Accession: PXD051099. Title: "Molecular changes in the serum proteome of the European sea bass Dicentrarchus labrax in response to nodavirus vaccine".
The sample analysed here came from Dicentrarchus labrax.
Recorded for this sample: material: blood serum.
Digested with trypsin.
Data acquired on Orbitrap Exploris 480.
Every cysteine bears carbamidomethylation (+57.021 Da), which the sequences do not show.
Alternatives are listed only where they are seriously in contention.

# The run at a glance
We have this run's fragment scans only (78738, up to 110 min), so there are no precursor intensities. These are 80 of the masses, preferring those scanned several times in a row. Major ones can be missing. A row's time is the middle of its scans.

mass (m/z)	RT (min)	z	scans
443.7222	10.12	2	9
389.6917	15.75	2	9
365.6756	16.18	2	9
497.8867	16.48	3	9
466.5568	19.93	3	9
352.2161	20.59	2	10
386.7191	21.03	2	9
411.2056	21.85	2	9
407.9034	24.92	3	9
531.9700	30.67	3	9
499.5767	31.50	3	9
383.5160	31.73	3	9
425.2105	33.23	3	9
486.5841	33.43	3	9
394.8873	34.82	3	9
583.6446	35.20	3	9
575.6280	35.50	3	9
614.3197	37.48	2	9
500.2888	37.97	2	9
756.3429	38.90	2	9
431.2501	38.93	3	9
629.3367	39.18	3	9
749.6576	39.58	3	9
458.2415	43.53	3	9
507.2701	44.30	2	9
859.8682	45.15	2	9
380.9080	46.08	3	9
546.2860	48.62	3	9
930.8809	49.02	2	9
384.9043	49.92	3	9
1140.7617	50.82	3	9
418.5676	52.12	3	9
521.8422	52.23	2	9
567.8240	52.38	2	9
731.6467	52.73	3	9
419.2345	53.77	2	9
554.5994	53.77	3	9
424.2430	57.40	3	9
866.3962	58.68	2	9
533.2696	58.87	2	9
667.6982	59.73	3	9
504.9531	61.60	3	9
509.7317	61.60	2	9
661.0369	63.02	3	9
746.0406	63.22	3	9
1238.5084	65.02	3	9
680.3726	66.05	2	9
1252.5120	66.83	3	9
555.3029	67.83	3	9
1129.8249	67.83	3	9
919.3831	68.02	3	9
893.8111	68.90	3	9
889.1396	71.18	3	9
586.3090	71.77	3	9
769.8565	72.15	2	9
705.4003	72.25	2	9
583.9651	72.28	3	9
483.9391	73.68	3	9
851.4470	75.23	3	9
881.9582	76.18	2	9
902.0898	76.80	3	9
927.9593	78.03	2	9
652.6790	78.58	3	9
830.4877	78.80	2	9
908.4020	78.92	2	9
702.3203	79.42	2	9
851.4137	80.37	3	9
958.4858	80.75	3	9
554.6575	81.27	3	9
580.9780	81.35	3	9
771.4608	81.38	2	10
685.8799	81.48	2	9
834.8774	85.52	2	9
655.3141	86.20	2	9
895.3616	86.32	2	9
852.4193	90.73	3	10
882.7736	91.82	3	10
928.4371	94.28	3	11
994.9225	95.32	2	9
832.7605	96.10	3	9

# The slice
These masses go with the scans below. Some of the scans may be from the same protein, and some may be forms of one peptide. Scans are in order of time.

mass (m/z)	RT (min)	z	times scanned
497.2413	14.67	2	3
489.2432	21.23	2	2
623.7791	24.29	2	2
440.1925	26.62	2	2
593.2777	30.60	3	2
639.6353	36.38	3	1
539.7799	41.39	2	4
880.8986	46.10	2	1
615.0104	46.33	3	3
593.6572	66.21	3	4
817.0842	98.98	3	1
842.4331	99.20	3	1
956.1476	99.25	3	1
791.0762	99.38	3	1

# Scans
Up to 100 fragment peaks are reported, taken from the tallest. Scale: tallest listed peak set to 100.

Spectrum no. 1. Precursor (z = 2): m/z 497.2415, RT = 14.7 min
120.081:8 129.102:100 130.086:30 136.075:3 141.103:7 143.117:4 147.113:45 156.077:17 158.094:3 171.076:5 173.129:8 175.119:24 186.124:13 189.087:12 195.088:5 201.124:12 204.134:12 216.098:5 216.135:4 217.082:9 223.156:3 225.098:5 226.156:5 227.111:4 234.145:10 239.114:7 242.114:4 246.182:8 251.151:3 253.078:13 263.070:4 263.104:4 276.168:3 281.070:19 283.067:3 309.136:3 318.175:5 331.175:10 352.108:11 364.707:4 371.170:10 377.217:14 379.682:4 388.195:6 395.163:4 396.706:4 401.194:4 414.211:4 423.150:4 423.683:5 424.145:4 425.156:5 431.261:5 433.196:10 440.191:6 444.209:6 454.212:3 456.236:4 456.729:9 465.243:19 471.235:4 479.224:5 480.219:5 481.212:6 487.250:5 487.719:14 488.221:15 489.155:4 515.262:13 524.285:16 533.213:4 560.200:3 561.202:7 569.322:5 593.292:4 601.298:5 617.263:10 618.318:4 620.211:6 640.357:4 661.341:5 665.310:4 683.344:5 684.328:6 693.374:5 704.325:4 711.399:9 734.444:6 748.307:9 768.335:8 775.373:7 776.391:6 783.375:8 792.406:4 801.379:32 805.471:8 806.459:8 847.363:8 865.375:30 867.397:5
Candidate peptides: {"KPEM(+15.99)DMVK": "almost certain, 99%"}
Marked peaks: 129.10 is y1-18 | 130.09 is y1-17 | 147.11 is y1 | 226.16 is b2 | 246.18 is y2 | 309.14 is b5^2+ | 377.22 is y3 | 401.19 is y7-64^2+ | 433.20 is y7^2+ | 465.24 is precursor-64^2+ | 617.26 is b5 | 748.31 is b6 | 768.34 is y6 | 783.38 is b7-64 | 801.38 is y7-64 | 847.36 is b7 | 865.38 is y7

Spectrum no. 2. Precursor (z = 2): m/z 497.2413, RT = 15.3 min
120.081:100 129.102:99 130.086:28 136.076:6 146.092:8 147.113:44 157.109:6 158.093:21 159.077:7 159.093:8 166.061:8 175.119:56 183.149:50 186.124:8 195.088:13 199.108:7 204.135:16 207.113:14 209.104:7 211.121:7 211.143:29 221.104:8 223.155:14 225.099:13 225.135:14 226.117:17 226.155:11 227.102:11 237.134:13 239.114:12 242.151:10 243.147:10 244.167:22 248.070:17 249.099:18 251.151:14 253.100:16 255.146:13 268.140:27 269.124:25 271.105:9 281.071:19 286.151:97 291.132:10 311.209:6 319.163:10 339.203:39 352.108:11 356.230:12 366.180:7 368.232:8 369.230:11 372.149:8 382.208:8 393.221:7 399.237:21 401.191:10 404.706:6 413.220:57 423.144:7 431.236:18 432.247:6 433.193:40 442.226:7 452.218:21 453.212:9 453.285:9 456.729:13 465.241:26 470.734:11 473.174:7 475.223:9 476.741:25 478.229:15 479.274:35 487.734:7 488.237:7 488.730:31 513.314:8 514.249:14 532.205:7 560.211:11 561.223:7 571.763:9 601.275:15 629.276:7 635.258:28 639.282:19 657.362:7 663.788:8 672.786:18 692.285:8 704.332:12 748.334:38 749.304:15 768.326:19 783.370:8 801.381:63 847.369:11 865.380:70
The same precursor as scan 1. A modification may sit on another residue here, which would move the fragments between the two sites. Recurring here: that scan's b2, b7, y1, y6, y7 and y7^2+.
Candidate peptides: {"KPEMDM(+15.99)VK": "highly likely, 95%"}
Marked peaks: 129.10 is y1-18 | 130.09 is y1-17 | 147.11 is y1 | 226.16 is b2 | 393.22 is y3 | 401.19 is y7-64^2+ | 433.19 is y7^2+ | 465.24 is precursor-64^2+ | 488.24 is precursor-18^2+ | 488.73 is precursor-17^2+ | 639.28 is y5 | 704.33 is y6-64 | 768.33 is y6 | 783.37 is b7-64 | 801.38 is y7-64 | 847.37 is b7 | 865.38 is y7

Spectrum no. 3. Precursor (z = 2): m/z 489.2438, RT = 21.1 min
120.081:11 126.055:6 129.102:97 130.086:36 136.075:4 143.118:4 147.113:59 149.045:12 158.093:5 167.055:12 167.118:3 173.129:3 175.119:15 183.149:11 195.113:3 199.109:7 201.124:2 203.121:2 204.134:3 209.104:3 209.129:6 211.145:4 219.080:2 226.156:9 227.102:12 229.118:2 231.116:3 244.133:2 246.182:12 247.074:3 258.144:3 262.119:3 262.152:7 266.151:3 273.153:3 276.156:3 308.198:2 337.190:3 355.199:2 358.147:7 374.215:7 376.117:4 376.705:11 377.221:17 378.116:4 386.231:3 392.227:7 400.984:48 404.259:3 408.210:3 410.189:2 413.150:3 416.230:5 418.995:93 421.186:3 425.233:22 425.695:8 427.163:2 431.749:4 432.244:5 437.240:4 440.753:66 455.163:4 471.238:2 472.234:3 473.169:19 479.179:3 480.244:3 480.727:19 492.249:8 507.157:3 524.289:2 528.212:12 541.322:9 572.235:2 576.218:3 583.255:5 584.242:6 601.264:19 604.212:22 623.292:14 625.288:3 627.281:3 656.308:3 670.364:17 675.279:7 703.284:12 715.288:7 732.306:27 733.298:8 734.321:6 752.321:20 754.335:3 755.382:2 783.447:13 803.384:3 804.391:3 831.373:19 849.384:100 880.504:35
Against scan 2, this peptide measures about 16.00 Da lighter. The peaks in common include that scan's b2 and y1. Moved by the same mass: that scan's b7 to 831.37, y3 to 377.22, y5 to 623.29, y6 to 752.32, y7 to 849.38.
Candidate peptides: {"KPEMDMVK": "almost certain, 99%"}
Marked peaks: 129.10 is y1-18 | 130.09 is y1-17 | 147.11 is y1 | 209.13 is b2-17 | 226.16 is b2 | 246.18 is y2 | 337.19 is b3-18 | 355.20 is b3 | 358.15 is b6-17^2+ | 376.12 is int. EMD | 377.22 is y3 | 378.12 is int. MDM | 473.17 is int. PEMD | 480.24 is precursor-18^2+ | 480.73 is precursor-17^2+ | 492.25 is y4 | 507.16 is int. EMDM | 583.26 is b5-18 | 584.24 is b5-17 | 601.26 is b5 | 604.21 is int. PEMDM | 623.29 is y5 | 715.29 is b6-17 | 732.31 is b6 | 734.32 is y6-18 | 752.32 is y6 | 803.38 is a7 | 831.37 is b7 | 849.38 is y7

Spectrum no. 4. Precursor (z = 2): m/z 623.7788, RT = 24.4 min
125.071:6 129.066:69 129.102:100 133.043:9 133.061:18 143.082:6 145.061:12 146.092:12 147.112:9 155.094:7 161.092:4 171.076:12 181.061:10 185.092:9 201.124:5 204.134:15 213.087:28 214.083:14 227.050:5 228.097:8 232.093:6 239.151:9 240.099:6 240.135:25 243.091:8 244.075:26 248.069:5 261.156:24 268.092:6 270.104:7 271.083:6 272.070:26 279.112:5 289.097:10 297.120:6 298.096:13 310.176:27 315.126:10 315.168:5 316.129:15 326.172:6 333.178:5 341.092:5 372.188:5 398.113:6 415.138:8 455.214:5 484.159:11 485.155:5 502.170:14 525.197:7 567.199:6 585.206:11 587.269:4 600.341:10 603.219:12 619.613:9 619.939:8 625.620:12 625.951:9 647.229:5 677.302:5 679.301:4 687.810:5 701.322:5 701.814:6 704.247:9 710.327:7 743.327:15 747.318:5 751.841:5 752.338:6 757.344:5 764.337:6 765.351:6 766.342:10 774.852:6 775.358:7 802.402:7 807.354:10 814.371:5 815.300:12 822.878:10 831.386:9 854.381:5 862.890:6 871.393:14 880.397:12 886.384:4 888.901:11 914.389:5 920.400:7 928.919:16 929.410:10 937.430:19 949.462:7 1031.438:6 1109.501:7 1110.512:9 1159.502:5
Candidate peptides: {"HCFSDGPIEGK": "highly likely, 90%"}
Marked peaks: 129.10 is y1-18 | 133.04 is immonium C(cam) | 147.11 is y1 | 204.13 is y2 | 270.10 is a2 | 298.10 is b2 | 315.17 is y3-18 | 333.18 is y3 | 600.34 is y6 | 647.23 is b5 | 704.25 is b6 | 802.40 is y8 | 886.38 is a8 | 914.39 is b8 | 949.46 is y9 | 1109.50 is y10 | 1110.51 is y10 isotope

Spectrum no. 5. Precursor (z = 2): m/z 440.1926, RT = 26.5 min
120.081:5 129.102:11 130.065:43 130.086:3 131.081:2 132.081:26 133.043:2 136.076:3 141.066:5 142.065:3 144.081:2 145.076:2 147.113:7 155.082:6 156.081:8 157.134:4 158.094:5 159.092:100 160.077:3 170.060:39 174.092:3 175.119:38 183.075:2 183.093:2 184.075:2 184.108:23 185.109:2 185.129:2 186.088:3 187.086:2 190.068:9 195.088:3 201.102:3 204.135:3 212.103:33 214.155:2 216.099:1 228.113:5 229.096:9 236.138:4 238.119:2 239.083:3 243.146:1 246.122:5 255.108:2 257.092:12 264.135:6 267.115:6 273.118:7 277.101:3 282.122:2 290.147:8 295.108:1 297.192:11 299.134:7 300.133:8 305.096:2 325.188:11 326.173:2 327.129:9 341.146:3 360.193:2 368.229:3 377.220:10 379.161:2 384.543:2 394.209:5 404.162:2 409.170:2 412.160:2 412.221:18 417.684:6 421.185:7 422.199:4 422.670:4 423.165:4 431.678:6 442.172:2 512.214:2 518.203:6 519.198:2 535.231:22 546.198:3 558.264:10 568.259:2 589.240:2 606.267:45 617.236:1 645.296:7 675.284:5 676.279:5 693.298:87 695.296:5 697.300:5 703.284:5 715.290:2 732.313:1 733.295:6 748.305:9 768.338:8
Candidate peptides: {"WSANMDR": "almost certain, 99%"}
Marked peaks: 158.09 is y1-17 | 159.09 is immonium W | 175.12 is y1 | 186.09 is int. AN | 246.12 is a2 | 273.12 is y2-17 | 290.15 is y2 | 404.16 is y3-17 | 421.19 is y3 | 431.68 is precursor-17^2+ | 442.17 is b4-17 | 518.20 is y4-17 | 535.23 is y4 | 589.24 is y5-17 | 606.27 is y5 | 675.28 is y6-18 | 693.30 is y6

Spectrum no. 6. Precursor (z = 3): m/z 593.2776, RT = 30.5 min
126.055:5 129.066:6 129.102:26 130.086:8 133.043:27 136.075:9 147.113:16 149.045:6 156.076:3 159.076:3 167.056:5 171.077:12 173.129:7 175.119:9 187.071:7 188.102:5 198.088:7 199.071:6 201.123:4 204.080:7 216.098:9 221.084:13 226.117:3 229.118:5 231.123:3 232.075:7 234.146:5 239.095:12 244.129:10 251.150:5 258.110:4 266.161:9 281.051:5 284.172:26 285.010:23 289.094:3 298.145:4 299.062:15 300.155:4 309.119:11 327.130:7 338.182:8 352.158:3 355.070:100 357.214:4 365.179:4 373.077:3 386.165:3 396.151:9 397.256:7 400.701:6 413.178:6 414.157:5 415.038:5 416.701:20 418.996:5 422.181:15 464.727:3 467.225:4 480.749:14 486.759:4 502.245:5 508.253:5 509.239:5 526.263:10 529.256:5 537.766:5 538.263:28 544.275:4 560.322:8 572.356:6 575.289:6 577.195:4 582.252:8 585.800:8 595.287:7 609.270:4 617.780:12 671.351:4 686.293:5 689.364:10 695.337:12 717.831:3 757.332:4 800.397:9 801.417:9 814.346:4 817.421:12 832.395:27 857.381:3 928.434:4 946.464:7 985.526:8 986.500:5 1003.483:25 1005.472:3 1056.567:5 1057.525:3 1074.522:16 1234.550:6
Candidate peptides: {"QSQSLCAGEQEYIHK": "almost certain, 99%"}
Marked peaks: 129.10 is y1-18 | 130.09 is y1-17 | 133.04 is immonium C(cam) | 136.08 is immonium Y | 147.11 is y1 | 188.10 is a2 | 198.09 is b2-18 | 199.07 is b2-17 | 216.10 is b2 | 258.11 is int. AGE | 266.16 is y2-18 | 284.17 is y2 | 327.13 is b3-17 | 386.17 is int. AGEQ | 397.26 is y3 | 400.70 is y6-17^2+ | 413.18 is b4-18 | 414.16 is b4-17 | 464.73 is y7-18^2+ | 502.25 is y8^2+ | 526.26 is b5-18 | 529.26 is y9-17^2+ | 537.77 is y9^2+ | 544.28 is b5 | 560.32 is y4 | 609.27 is y10-17^2+ | 617.78 is y10^2+ | 671.35 is y5-18 | 686.29 is b6-18 | 689.36 is y5 | 717.83 is y12^2+ | 757.33 is b7-18 | 800.40 is y6-17 | 814.35 is b8-18 | 817.42 is y6 | 946.46 is y7 | 1003.48 is y8 | 1074.52 is y9 | 1234.55 is y10

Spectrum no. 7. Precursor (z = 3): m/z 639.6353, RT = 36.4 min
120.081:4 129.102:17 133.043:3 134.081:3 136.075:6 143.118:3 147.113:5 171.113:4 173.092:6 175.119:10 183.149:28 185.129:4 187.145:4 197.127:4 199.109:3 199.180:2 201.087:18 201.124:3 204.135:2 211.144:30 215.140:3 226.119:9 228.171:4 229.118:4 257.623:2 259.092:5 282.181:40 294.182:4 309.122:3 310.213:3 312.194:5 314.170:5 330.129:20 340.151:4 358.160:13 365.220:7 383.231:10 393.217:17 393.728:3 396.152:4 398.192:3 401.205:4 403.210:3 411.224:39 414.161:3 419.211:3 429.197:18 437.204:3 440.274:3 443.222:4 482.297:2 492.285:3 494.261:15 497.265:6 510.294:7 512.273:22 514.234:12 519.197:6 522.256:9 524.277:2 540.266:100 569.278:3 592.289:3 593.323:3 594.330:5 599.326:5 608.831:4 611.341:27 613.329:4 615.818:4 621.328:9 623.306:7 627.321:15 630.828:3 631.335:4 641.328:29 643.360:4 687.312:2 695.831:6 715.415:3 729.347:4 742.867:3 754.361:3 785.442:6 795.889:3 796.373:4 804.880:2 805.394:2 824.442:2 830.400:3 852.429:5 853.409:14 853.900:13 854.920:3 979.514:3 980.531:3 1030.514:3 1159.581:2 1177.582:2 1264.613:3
Candidate peptides: {"(-17.03)-QSQSLCAGEQEYIHKR": "highly likely, 90%"}
Marked peaks: 133.04 is immonium C(cam) | 136.08 is immonium Y | 175.12 is y1 | 309.12 is b3-18 | 396.15 is b4-18 | 414.16 is b4 | 440.27 is y3 | 615.82 is y10^2+ | 687.31 is y11-17^2+ | 695.83 is y11^2+ | 795.89 is y13^2+ | 1159.58 is y9

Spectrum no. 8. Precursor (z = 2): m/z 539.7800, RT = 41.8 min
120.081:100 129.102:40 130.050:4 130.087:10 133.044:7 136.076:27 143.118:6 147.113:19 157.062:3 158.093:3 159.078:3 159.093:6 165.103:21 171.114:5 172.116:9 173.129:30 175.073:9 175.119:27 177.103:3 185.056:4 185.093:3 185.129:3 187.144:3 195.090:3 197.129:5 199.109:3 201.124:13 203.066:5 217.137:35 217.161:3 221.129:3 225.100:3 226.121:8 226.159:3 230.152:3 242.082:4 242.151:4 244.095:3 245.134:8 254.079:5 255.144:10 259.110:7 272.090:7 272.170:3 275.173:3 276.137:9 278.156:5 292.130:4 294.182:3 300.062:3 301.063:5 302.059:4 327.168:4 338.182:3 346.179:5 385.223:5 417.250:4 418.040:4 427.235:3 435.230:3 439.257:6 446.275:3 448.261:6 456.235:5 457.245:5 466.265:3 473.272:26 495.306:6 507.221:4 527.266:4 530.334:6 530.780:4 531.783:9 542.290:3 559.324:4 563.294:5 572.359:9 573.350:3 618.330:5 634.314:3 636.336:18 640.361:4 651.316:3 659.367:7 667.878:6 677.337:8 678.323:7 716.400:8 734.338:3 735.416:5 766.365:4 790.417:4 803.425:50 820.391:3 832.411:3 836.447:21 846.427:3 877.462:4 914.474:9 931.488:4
Candidate peptides: {"FQSGELLER": "almost certain, 99%"}
Marked peaks: 120.08 is immonium F | 158.09 is y1-17 | 175.12 is y1 | 259.11 is b2-17 | 276.14 is b2 | 417.25 is y3 | 457.25 is y8-18^2+ | 530.33 is y4 | 530.78 is precursor-18^2+ | 659.37 is y5 | 716.40 is y6 | 803.43 is y7 | 914.47 is y8-17 | 931.49 is y8

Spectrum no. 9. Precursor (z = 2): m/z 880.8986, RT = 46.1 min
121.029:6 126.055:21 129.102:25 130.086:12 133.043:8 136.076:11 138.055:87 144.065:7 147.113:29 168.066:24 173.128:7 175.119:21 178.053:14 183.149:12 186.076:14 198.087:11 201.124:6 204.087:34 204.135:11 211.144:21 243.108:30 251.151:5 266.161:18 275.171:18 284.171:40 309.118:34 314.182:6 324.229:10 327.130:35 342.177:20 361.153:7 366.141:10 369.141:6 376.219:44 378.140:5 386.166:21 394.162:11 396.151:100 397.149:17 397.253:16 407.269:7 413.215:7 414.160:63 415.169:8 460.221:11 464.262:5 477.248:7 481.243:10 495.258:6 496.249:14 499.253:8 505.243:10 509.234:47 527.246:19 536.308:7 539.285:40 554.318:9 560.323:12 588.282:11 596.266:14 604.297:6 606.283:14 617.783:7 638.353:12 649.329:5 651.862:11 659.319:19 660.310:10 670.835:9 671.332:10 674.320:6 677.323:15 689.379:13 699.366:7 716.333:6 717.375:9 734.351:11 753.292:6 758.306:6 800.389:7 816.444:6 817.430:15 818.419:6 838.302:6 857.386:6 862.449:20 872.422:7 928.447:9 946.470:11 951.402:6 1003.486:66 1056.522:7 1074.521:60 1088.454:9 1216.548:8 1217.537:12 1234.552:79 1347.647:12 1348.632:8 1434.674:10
Relative to scan 6, the neutral mass is about 17.03 Da lighter. Shared peaks include that scan's y3, y4, y6, y7, y8, y9, y10 and y10^2+. Moved by the same mass: that scan's b5 to 527.25.
Candidate peptides: {"(-17.03)-QSQSLCAGEQEYIHK": "almost certain, 99%"}
Marked peaks: 129.10 is y1-18 | 130.09 is y1-17 | 133.04 is immonium C(cam) | 136.08 is immonium Y | 147.11 is y1 | 173.13 is int. SL-28 | 201.12 is int. SL | 251.15 is int. IH | 266.16 is y2-18 | 284.17 is y2 | 309.12 is b3-18 | 327.13 is b3 | 361.15 is int. SLC | 386.17 is a4 | 396.15 is b4-18 | 397.25 is y3 | 414.16 is b4 | 499.25 is a5 | 509.23 is b5-18 | 527.25 is b5 | 560.32 is y4 | 617.78 is y10^2+ | 674.32 is y11^2+ | 758.31 is b7 | 800.39 is y6-17 | 817.43 is y6 | 928.45 is y7-18 | 946.47 is y7 | 1003.49 is y8 | 1056.52 is y9-18 | 1074.52 is y9 | 1216.55 is y10-18 | 1217.54 is y10-17 | 1234.55 is y10 | 1347.65 is y11 | 1434.67 is y12

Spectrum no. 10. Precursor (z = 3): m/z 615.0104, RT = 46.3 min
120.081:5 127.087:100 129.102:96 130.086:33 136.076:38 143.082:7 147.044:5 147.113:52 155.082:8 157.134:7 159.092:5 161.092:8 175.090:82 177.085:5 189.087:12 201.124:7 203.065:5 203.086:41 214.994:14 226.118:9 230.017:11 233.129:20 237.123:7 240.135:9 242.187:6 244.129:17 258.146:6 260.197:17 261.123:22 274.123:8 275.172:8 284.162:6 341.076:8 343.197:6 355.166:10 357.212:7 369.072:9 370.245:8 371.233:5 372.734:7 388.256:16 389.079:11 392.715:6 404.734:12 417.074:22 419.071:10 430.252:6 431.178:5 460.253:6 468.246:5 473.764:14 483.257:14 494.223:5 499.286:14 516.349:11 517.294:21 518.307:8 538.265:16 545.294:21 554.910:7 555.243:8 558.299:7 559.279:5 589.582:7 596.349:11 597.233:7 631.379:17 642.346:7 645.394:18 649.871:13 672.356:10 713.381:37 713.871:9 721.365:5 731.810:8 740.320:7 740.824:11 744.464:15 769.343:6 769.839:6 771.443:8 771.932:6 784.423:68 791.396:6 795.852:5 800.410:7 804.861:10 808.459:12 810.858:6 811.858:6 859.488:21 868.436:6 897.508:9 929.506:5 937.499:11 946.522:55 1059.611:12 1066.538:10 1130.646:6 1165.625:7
Candidate peptides: {"STIKDPAALSDLDKLQK": "almost certain, 99%"}
Marked peaks: 129.10 is y1-18 | 130.09 is y1-17 | 147.11 is y1 | 161.09 is a2 | 189.09 is b2 | 240.14 is int. PAA | 258.15 is y2-17 | 275.17 is y2 | 284.16 is b3-18 | 343.20 is int. AALS | 357.21 is int. IKD | 370.25 is y3-18 | 371.23 is y3-17 | 372.73 is y6^2+ | 388.26 is y3 | 392.72 is b8^2+ | 430.25 is y7^2+ | 431.18 is int. SDLD | 473.76 is y8^2+ | 516.35 is y4 | 545.29 is b5 | 631.38 is y5 | 642.35 is b6 | 649.87 is y12^2+ | 713.38 is b7 | 744.46 is y6 | 784.42 is b8 | 859.49 is y7 | 897.51 is b9 | 929.51 is y8-17 | 946.52 is y8 | 1059.61 is y9 | 1130.65 is y10

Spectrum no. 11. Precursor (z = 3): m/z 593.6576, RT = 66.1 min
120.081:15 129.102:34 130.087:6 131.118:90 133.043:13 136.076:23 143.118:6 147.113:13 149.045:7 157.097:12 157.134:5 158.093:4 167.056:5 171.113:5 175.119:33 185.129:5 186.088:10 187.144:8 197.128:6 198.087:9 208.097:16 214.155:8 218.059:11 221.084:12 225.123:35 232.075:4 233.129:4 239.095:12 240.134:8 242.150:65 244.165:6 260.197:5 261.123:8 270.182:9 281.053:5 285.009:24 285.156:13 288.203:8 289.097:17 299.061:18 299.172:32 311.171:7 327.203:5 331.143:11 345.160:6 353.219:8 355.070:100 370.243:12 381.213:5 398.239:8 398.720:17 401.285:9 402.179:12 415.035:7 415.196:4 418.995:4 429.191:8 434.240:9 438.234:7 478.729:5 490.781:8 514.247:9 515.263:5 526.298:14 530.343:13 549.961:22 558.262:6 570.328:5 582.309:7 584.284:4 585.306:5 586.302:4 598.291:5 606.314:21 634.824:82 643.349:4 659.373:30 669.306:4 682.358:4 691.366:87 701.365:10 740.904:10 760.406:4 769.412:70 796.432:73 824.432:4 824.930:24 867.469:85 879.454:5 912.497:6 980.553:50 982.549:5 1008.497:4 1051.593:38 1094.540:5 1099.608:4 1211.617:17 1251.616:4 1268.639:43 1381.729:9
Candidate peptides: {"LQGVLGCALAHEEIIR": "almost certain, 99%"}
Marked peaks: 129.10 is int. GV-28 | 133.04 is immonium C(cam) | 143.12 is int. LG-28 | 157.10 is int. GV | 157.13 is int. AL-28 | 158.09 is y1-17 | 171.11 is int. LG | 175.12 is y1 | 185.13 is int. AL | 186.09 is int. QG | 214.16 is a2 | 218.06 is int. GC | 225.12 is b2-17 | 232.08 is int. CA | 242.15 is b2 | 270.18 is int. GVL | 285.16 is int. QGV | 288.20 is y2 | 289.10 is int. GCA | 299.17 is b3 | 327.20 is int. GVLG | 331.14 is int. LGC | 345.16 is int. CAL | 370.24 is a4 | 381.21 is b4-17 | 398.24 is b4 | 398.72 is y6^2+ | 401.29 is y3 | 402.18 is int. LGCA | 434.24 is y7^2+ | 490.78 is y8^2+ | 526.30 is y9^2+ | 606.31 is y10^2+ | 634.82 is y11^2+ | 659.37 is y5 | 682.36 is y12-18^2+ | 691.37 is y12^2+ | 740.90 is y13^2+ | 760.41 is y14-18^2+ | 769.41 is y14^2+ | 796.43 is y6 | 824.43 is y15-18^2+ | 824.93 is y15-17^2+ | 867.47 is y7 | 912.50 is b9 | 980.55 is y8 | 1051.59 is y9 | 1211.62 is y10 | 1251.62 is y11-17 | 1268.64 is y11 | 1381.73 is y12

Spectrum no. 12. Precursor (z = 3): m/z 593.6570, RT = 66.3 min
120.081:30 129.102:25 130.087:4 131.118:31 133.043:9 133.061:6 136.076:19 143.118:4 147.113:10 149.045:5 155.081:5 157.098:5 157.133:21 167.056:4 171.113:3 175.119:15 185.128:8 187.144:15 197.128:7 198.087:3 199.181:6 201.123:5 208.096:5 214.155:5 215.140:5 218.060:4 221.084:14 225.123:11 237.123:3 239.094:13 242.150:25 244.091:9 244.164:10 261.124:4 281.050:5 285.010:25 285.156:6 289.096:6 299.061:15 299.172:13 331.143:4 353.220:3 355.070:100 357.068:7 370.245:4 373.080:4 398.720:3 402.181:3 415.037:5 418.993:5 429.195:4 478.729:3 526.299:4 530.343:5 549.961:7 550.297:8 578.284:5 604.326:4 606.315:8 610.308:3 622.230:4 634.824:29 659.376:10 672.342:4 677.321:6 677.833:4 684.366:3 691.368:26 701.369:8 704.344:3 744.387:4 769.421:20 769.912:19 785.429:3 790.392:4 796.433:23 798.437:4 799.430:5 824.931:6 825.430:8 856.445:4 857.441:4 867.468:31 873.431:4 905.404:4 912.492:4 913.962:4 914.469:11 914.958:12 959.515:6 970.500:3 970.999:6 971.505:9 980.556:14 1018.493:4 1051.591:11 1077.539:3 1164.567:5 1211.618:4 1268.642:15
Same precursor as scan 11 and at about the same time. The peaks in common include scan 11's y8, y9, y9^2+, y10, y10^2+, y11, y11^2+ and y12^2+.
Candidate peptides: {"LQGVLGCALAHEEIIR": "almost certain, 99%"}
Marked peaks: 133.04 is immonium C(cam) | 175.12 is y1 | 214.16 is a2 | 225.12 is b2-17 | 242.15 is b2 | 285.16 is int. QGV | 289.10 is int. GCA | 299.17 is b3 | 331.14 is int. LGC | 398.72 is y6^2+ | 402.18 is int. LGCA | 526.30 is y9^2+ | 606.32 is y10^2+ | 634.82 is y11^2+ | 659.38 is y5 | 691.37 is y12^2+ | 796.43 is y6 | 824.93 is y15-17^2+ | 825.43 is y15-17^2+ isotope | 867.47 is y7 | 912.49 is b9 | 980.56 is y8 | 1051.59 is y9 | 1211.62 is y10 | 1268.64 is y11

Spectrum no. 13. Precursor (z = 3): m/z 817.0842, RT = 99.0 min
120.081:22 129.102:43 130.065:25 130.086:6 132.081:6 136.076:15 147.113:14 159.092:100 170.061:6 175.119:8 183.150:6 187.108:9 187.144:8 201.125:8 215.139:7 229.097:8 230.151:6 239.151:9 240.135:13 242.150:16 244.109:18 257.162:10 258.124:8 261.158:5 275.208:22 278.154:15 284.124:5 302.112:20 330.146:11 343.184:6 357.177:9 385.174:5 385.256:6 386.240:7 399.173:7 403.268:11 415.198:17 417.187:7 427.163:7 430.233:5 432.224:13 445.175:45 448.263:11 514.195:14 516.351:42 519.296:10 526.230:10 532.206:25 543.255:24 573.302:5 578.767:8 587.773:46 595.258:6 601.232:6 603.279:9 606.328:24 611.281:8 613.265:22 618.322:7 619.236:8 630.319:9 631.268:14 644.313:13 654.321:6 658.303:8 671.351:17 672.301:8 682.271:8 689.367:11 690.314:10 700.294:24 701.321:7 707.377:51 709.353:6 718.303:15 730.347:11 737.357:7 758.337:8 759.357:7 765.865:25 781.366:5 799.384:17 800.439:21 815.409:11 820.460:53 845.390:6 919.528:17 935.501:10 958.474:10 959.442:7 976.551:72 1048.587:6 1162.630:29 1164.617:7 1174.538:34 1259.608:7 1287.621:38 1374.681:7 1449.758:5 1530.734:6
Candidate peptides: {"SKEEHFSLTDIWGVLTSAGIMK": "almost certain, 99%"}
Marked peaks: 120.08 is immonium F | 129.10 is y1-18 | 130.09 is y1-17 | 147.11 is y1 | 159.09 is immonium W | 187.14 is int. LT-28 | 201.13 is int. SL | 215.14 is int. LT | 229.10 is b4-17^2+ | 242.15 is int. AGI | 244.11 is int. WG | 278.15 is y2 | 415.20 is int. DIW | 448.26 is y4 | 519.30 is y5 | 573.30 is y11-17^2+ | 578.77 is b10-18^2+ | 587.77 is b10^2+ | 606.33 is y6 | 611.28 is b5 | 644.31 is b11^2+ | 689.37 is y7-18 | 707.38 is y7 | 737.36 is b12^2+ | 765.87 is b13^2+ | 820.46 is y8 | 919.53 is y9 | 976.55 is y10 | 1162.63 is y11 | 1174.54 is b10 | 1287.62 is b11 | 1530.73 is b13

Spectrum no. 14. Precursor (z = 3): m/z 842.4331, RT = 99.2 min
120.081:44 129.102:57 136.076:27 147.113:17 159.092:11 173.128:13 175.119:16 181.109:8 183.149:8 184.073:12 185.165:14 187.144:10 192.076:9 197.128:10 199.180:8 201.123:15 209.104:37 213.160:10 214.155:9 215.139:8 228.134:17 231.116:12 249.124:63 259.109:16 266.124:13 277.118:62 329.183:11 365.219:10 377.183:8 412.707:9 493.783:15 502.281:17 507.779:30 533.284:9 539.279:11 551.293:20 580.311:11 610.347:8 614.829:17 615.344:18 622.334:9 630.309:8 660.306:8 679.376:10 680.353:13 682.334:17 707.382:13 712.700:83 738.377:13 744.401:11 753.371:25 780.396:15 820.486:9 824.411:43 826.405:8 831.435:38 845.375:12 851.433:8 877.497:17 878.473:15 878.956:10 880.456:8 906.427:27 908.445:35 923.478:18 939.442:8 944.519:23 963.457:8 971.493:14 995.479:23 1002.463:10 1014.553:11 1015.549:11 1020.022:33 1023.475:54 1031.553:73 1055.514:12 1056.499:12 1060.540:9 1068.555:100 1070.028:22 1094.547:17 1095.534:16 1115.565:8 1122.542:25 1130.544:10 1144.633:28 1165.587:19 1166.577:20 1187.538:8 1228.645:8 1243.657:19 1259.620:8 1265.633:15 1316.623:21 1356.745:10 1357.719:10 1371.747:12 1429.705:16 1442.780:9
Candidate peptides: {"EFIPPWLNVLGHVDGAAEEYLR": "almost certain, 99%"}
Marked peaks: 120.08 is immonium F | 136.08 is immonium Y | 159.09 is immonium W | 175.12 is y1 | 249.12 is a2 | 259.11 is b2-18 | 277.12 is b2 | 580.31 is y4 | 630.31 is y11^2+ | 712.70 is y19^3+ | 780.40 is y6 | 851.43 is y7 | 908.45 is y8 | 971.49 is y17^2+ | 1020.02 is y18^2+ | 1023.48 is y9 | 1068.56 is y19^2+ | 1122.54 is y10 | 1259.62 is y11 | 1316.62 is y12 | 1429.71 is y13
Probable second peptide in the scan: EADAMAVDGGQVYTAGK [z=2] - 147.11 is y1 | 539.28 is y5 | 880.46 is y9 | 995.48 is y10 | 1094.55 is y11 | 1165.59 is y12

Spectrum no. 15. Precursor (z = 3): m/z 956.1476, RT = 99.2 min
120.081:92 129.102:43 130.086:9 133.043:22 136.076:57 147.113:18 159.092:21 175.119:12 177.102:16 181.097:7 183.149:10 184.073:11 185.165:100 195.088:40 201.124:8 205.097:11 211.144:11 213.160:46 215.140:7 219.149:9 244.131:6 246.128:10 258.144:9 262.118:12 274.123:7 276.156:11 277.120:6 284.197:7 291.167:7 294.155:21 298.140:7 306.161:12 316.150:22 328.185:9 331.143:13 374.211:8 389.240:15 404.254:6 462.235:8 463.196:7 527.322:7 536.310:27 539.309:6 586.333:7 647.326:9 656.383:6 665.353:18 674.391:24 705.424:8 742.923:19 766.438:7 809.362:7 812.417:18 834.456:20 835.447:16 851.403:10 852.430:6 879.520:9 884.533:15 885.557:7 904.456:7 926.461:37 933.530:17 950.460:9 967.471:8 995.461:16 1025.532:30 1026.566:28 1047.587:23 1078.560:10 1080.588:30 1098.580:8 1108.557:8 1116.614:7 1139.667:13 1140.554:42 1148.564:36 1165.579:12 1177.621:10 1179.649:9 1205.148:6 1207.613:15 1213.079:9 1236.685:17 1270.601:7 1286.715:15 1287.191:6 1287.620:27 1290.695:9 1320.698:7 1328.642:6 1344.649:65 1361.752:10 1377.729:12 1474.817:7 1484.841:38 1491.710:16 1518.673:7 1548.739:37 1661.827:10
Candidate peptides: {"WFEVSPHEAGFTELGVFVETSLLGSK": "highly likely, 90%"}
Marked peaks: 120.08 is immonium F | 129.10 is y1-18 | 130.09 is y1-17 | 147.11 is y1 | 159.09 is immonium W | 291.17 is y3 | 306.16 is a2 | 316.15 is b2-18 | 404.25 is y4 | 463.20 is b3 | 705.42 is y7 | 834.46 is y8 | 933.53 is y9 | 950.46 is precursor-17^3+ | 967.47 is b17^2+ | 1080.59 is y10 | 1179.65 is y11 | 1236.69 is y12

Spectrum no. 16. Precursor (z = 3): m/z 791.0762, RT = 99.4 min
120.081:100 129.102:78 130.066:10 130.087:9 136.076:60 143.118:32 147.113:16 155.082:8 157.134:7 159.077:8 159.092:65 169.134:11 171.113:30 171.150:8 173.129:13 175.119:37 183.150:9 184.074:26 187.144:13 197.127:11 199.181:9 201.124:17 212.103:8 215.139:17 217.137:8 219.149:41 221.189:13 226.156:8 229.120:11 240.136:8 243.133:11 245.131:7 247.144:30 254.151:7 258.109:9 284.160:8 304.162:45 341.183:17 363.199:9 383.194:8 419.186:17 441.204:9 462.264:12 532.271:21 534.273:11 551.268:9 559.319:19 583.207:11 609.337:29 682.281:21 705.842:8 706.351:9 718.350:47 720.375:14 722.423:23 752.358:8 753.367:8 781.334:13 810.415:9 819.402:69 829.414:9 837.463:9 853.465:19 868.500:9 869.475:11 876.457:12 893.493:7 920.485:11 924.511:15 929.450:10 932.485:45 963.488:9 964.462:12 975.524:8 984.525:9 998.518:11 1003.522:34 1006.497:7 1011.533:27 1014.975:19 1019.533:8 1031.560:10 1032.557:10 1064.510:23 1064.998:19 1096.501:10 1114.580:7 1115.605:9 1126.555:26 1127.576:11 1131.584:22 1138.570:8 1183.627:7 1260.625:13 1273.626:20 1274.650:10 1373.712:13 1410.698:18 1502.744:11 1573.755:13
Candidate peptides: {"AVSTLSGPGVELEQALTWLDER": "almost certain, 99%"}
Marked peaks: 143.12 is a2 | 159.09 is immonium W | 171.11 is b2 | 175.12 is y1 | 212.10 is int. GPG | 240.14 is b3-18 | 254.15 is int. PGV | 304.16 is y2 | 341.18 is b4-18 | 383.19 is int. PGVE | 419.19 is y3 | 532.27 is y4 | 718.35 is y5 | 819.40 is y6 | 869.48 is b10 | 932.49 is y7 | 998.52 is b11 | 1003.52 is y8 | 1131.58 is y9 | 1260.63 is y10 | 1373.71 is y11 | 1502.74 is y12

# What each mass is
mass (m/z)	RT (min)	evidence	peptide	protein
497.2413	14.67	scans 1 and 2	KPEM(+15.99)DMVK	PLA2c domain-containing protein (A0A8C4P078)
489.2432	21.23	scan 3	KPEMDMVK	PLA2c domain-containing protein (A0A8C4P078)
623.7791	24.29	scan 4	HCFSDGPIEGK	PLA2c domain-containing protein (A0A8C4P078)
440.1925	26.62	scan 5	WSANMDR	PLA2c domain-containing protein (A0A8C4P078)
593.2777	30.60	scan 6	QSQSLCAGEQEYIHK	PLA2c domain-containing protein (A0A8C4P078)
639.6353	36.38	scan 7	(-17.03)-QSQSLCAGEQEYIHKR	PLA2c domain-containing protein (A0A8C4P078)
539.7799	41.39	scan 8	FQSGELLER	PLA2c domain-containing protein (A0A8C4P078)
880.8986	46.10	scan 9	(-17.03)-QSQSLCAGEQEYIHK	PLA2c domain-containing protein (A0A8C4P078)
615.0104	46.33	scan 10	STIKDPAALSDLDKLQK	PLA2c domain-containing protein (A0A8C4P078)
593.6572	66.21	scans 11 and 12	LQGVLGCALAHEEIIR	PLA2c domain-containing protein (A0A8C4P078)
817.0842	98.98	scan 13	SKEEHFSLTDIWGVLTSAGIMK	PLA2c domain-containing protein (A0A8C4P078)
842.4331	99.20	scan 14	EFIPPWLNVLGHVDGAAEEYLR	PLA2c domain-containing protein (A0A8C4P078)
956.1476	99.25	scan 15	WFEVSPHEAGFTELGVFVETSLLGSK	PLA2c domain-containing protein (A0A8C4P078)
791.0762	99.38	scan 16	AVSTLSGPGVELEQALTWLDER	PLA2c domain-containing protein (A0A8C4P078)

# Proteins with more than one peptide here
- Scans 1, 2, 3, 4, 5, 6, 7, 8, 9, 10, 11, 12, 13, 14, 15 and 16: 12 peptides of PLA2c domain-containing protein (LOC127356989, A0A8C4P078). These scans cover residues 43-58, 134-184, 212-303 and 317-333 of its 582 residues.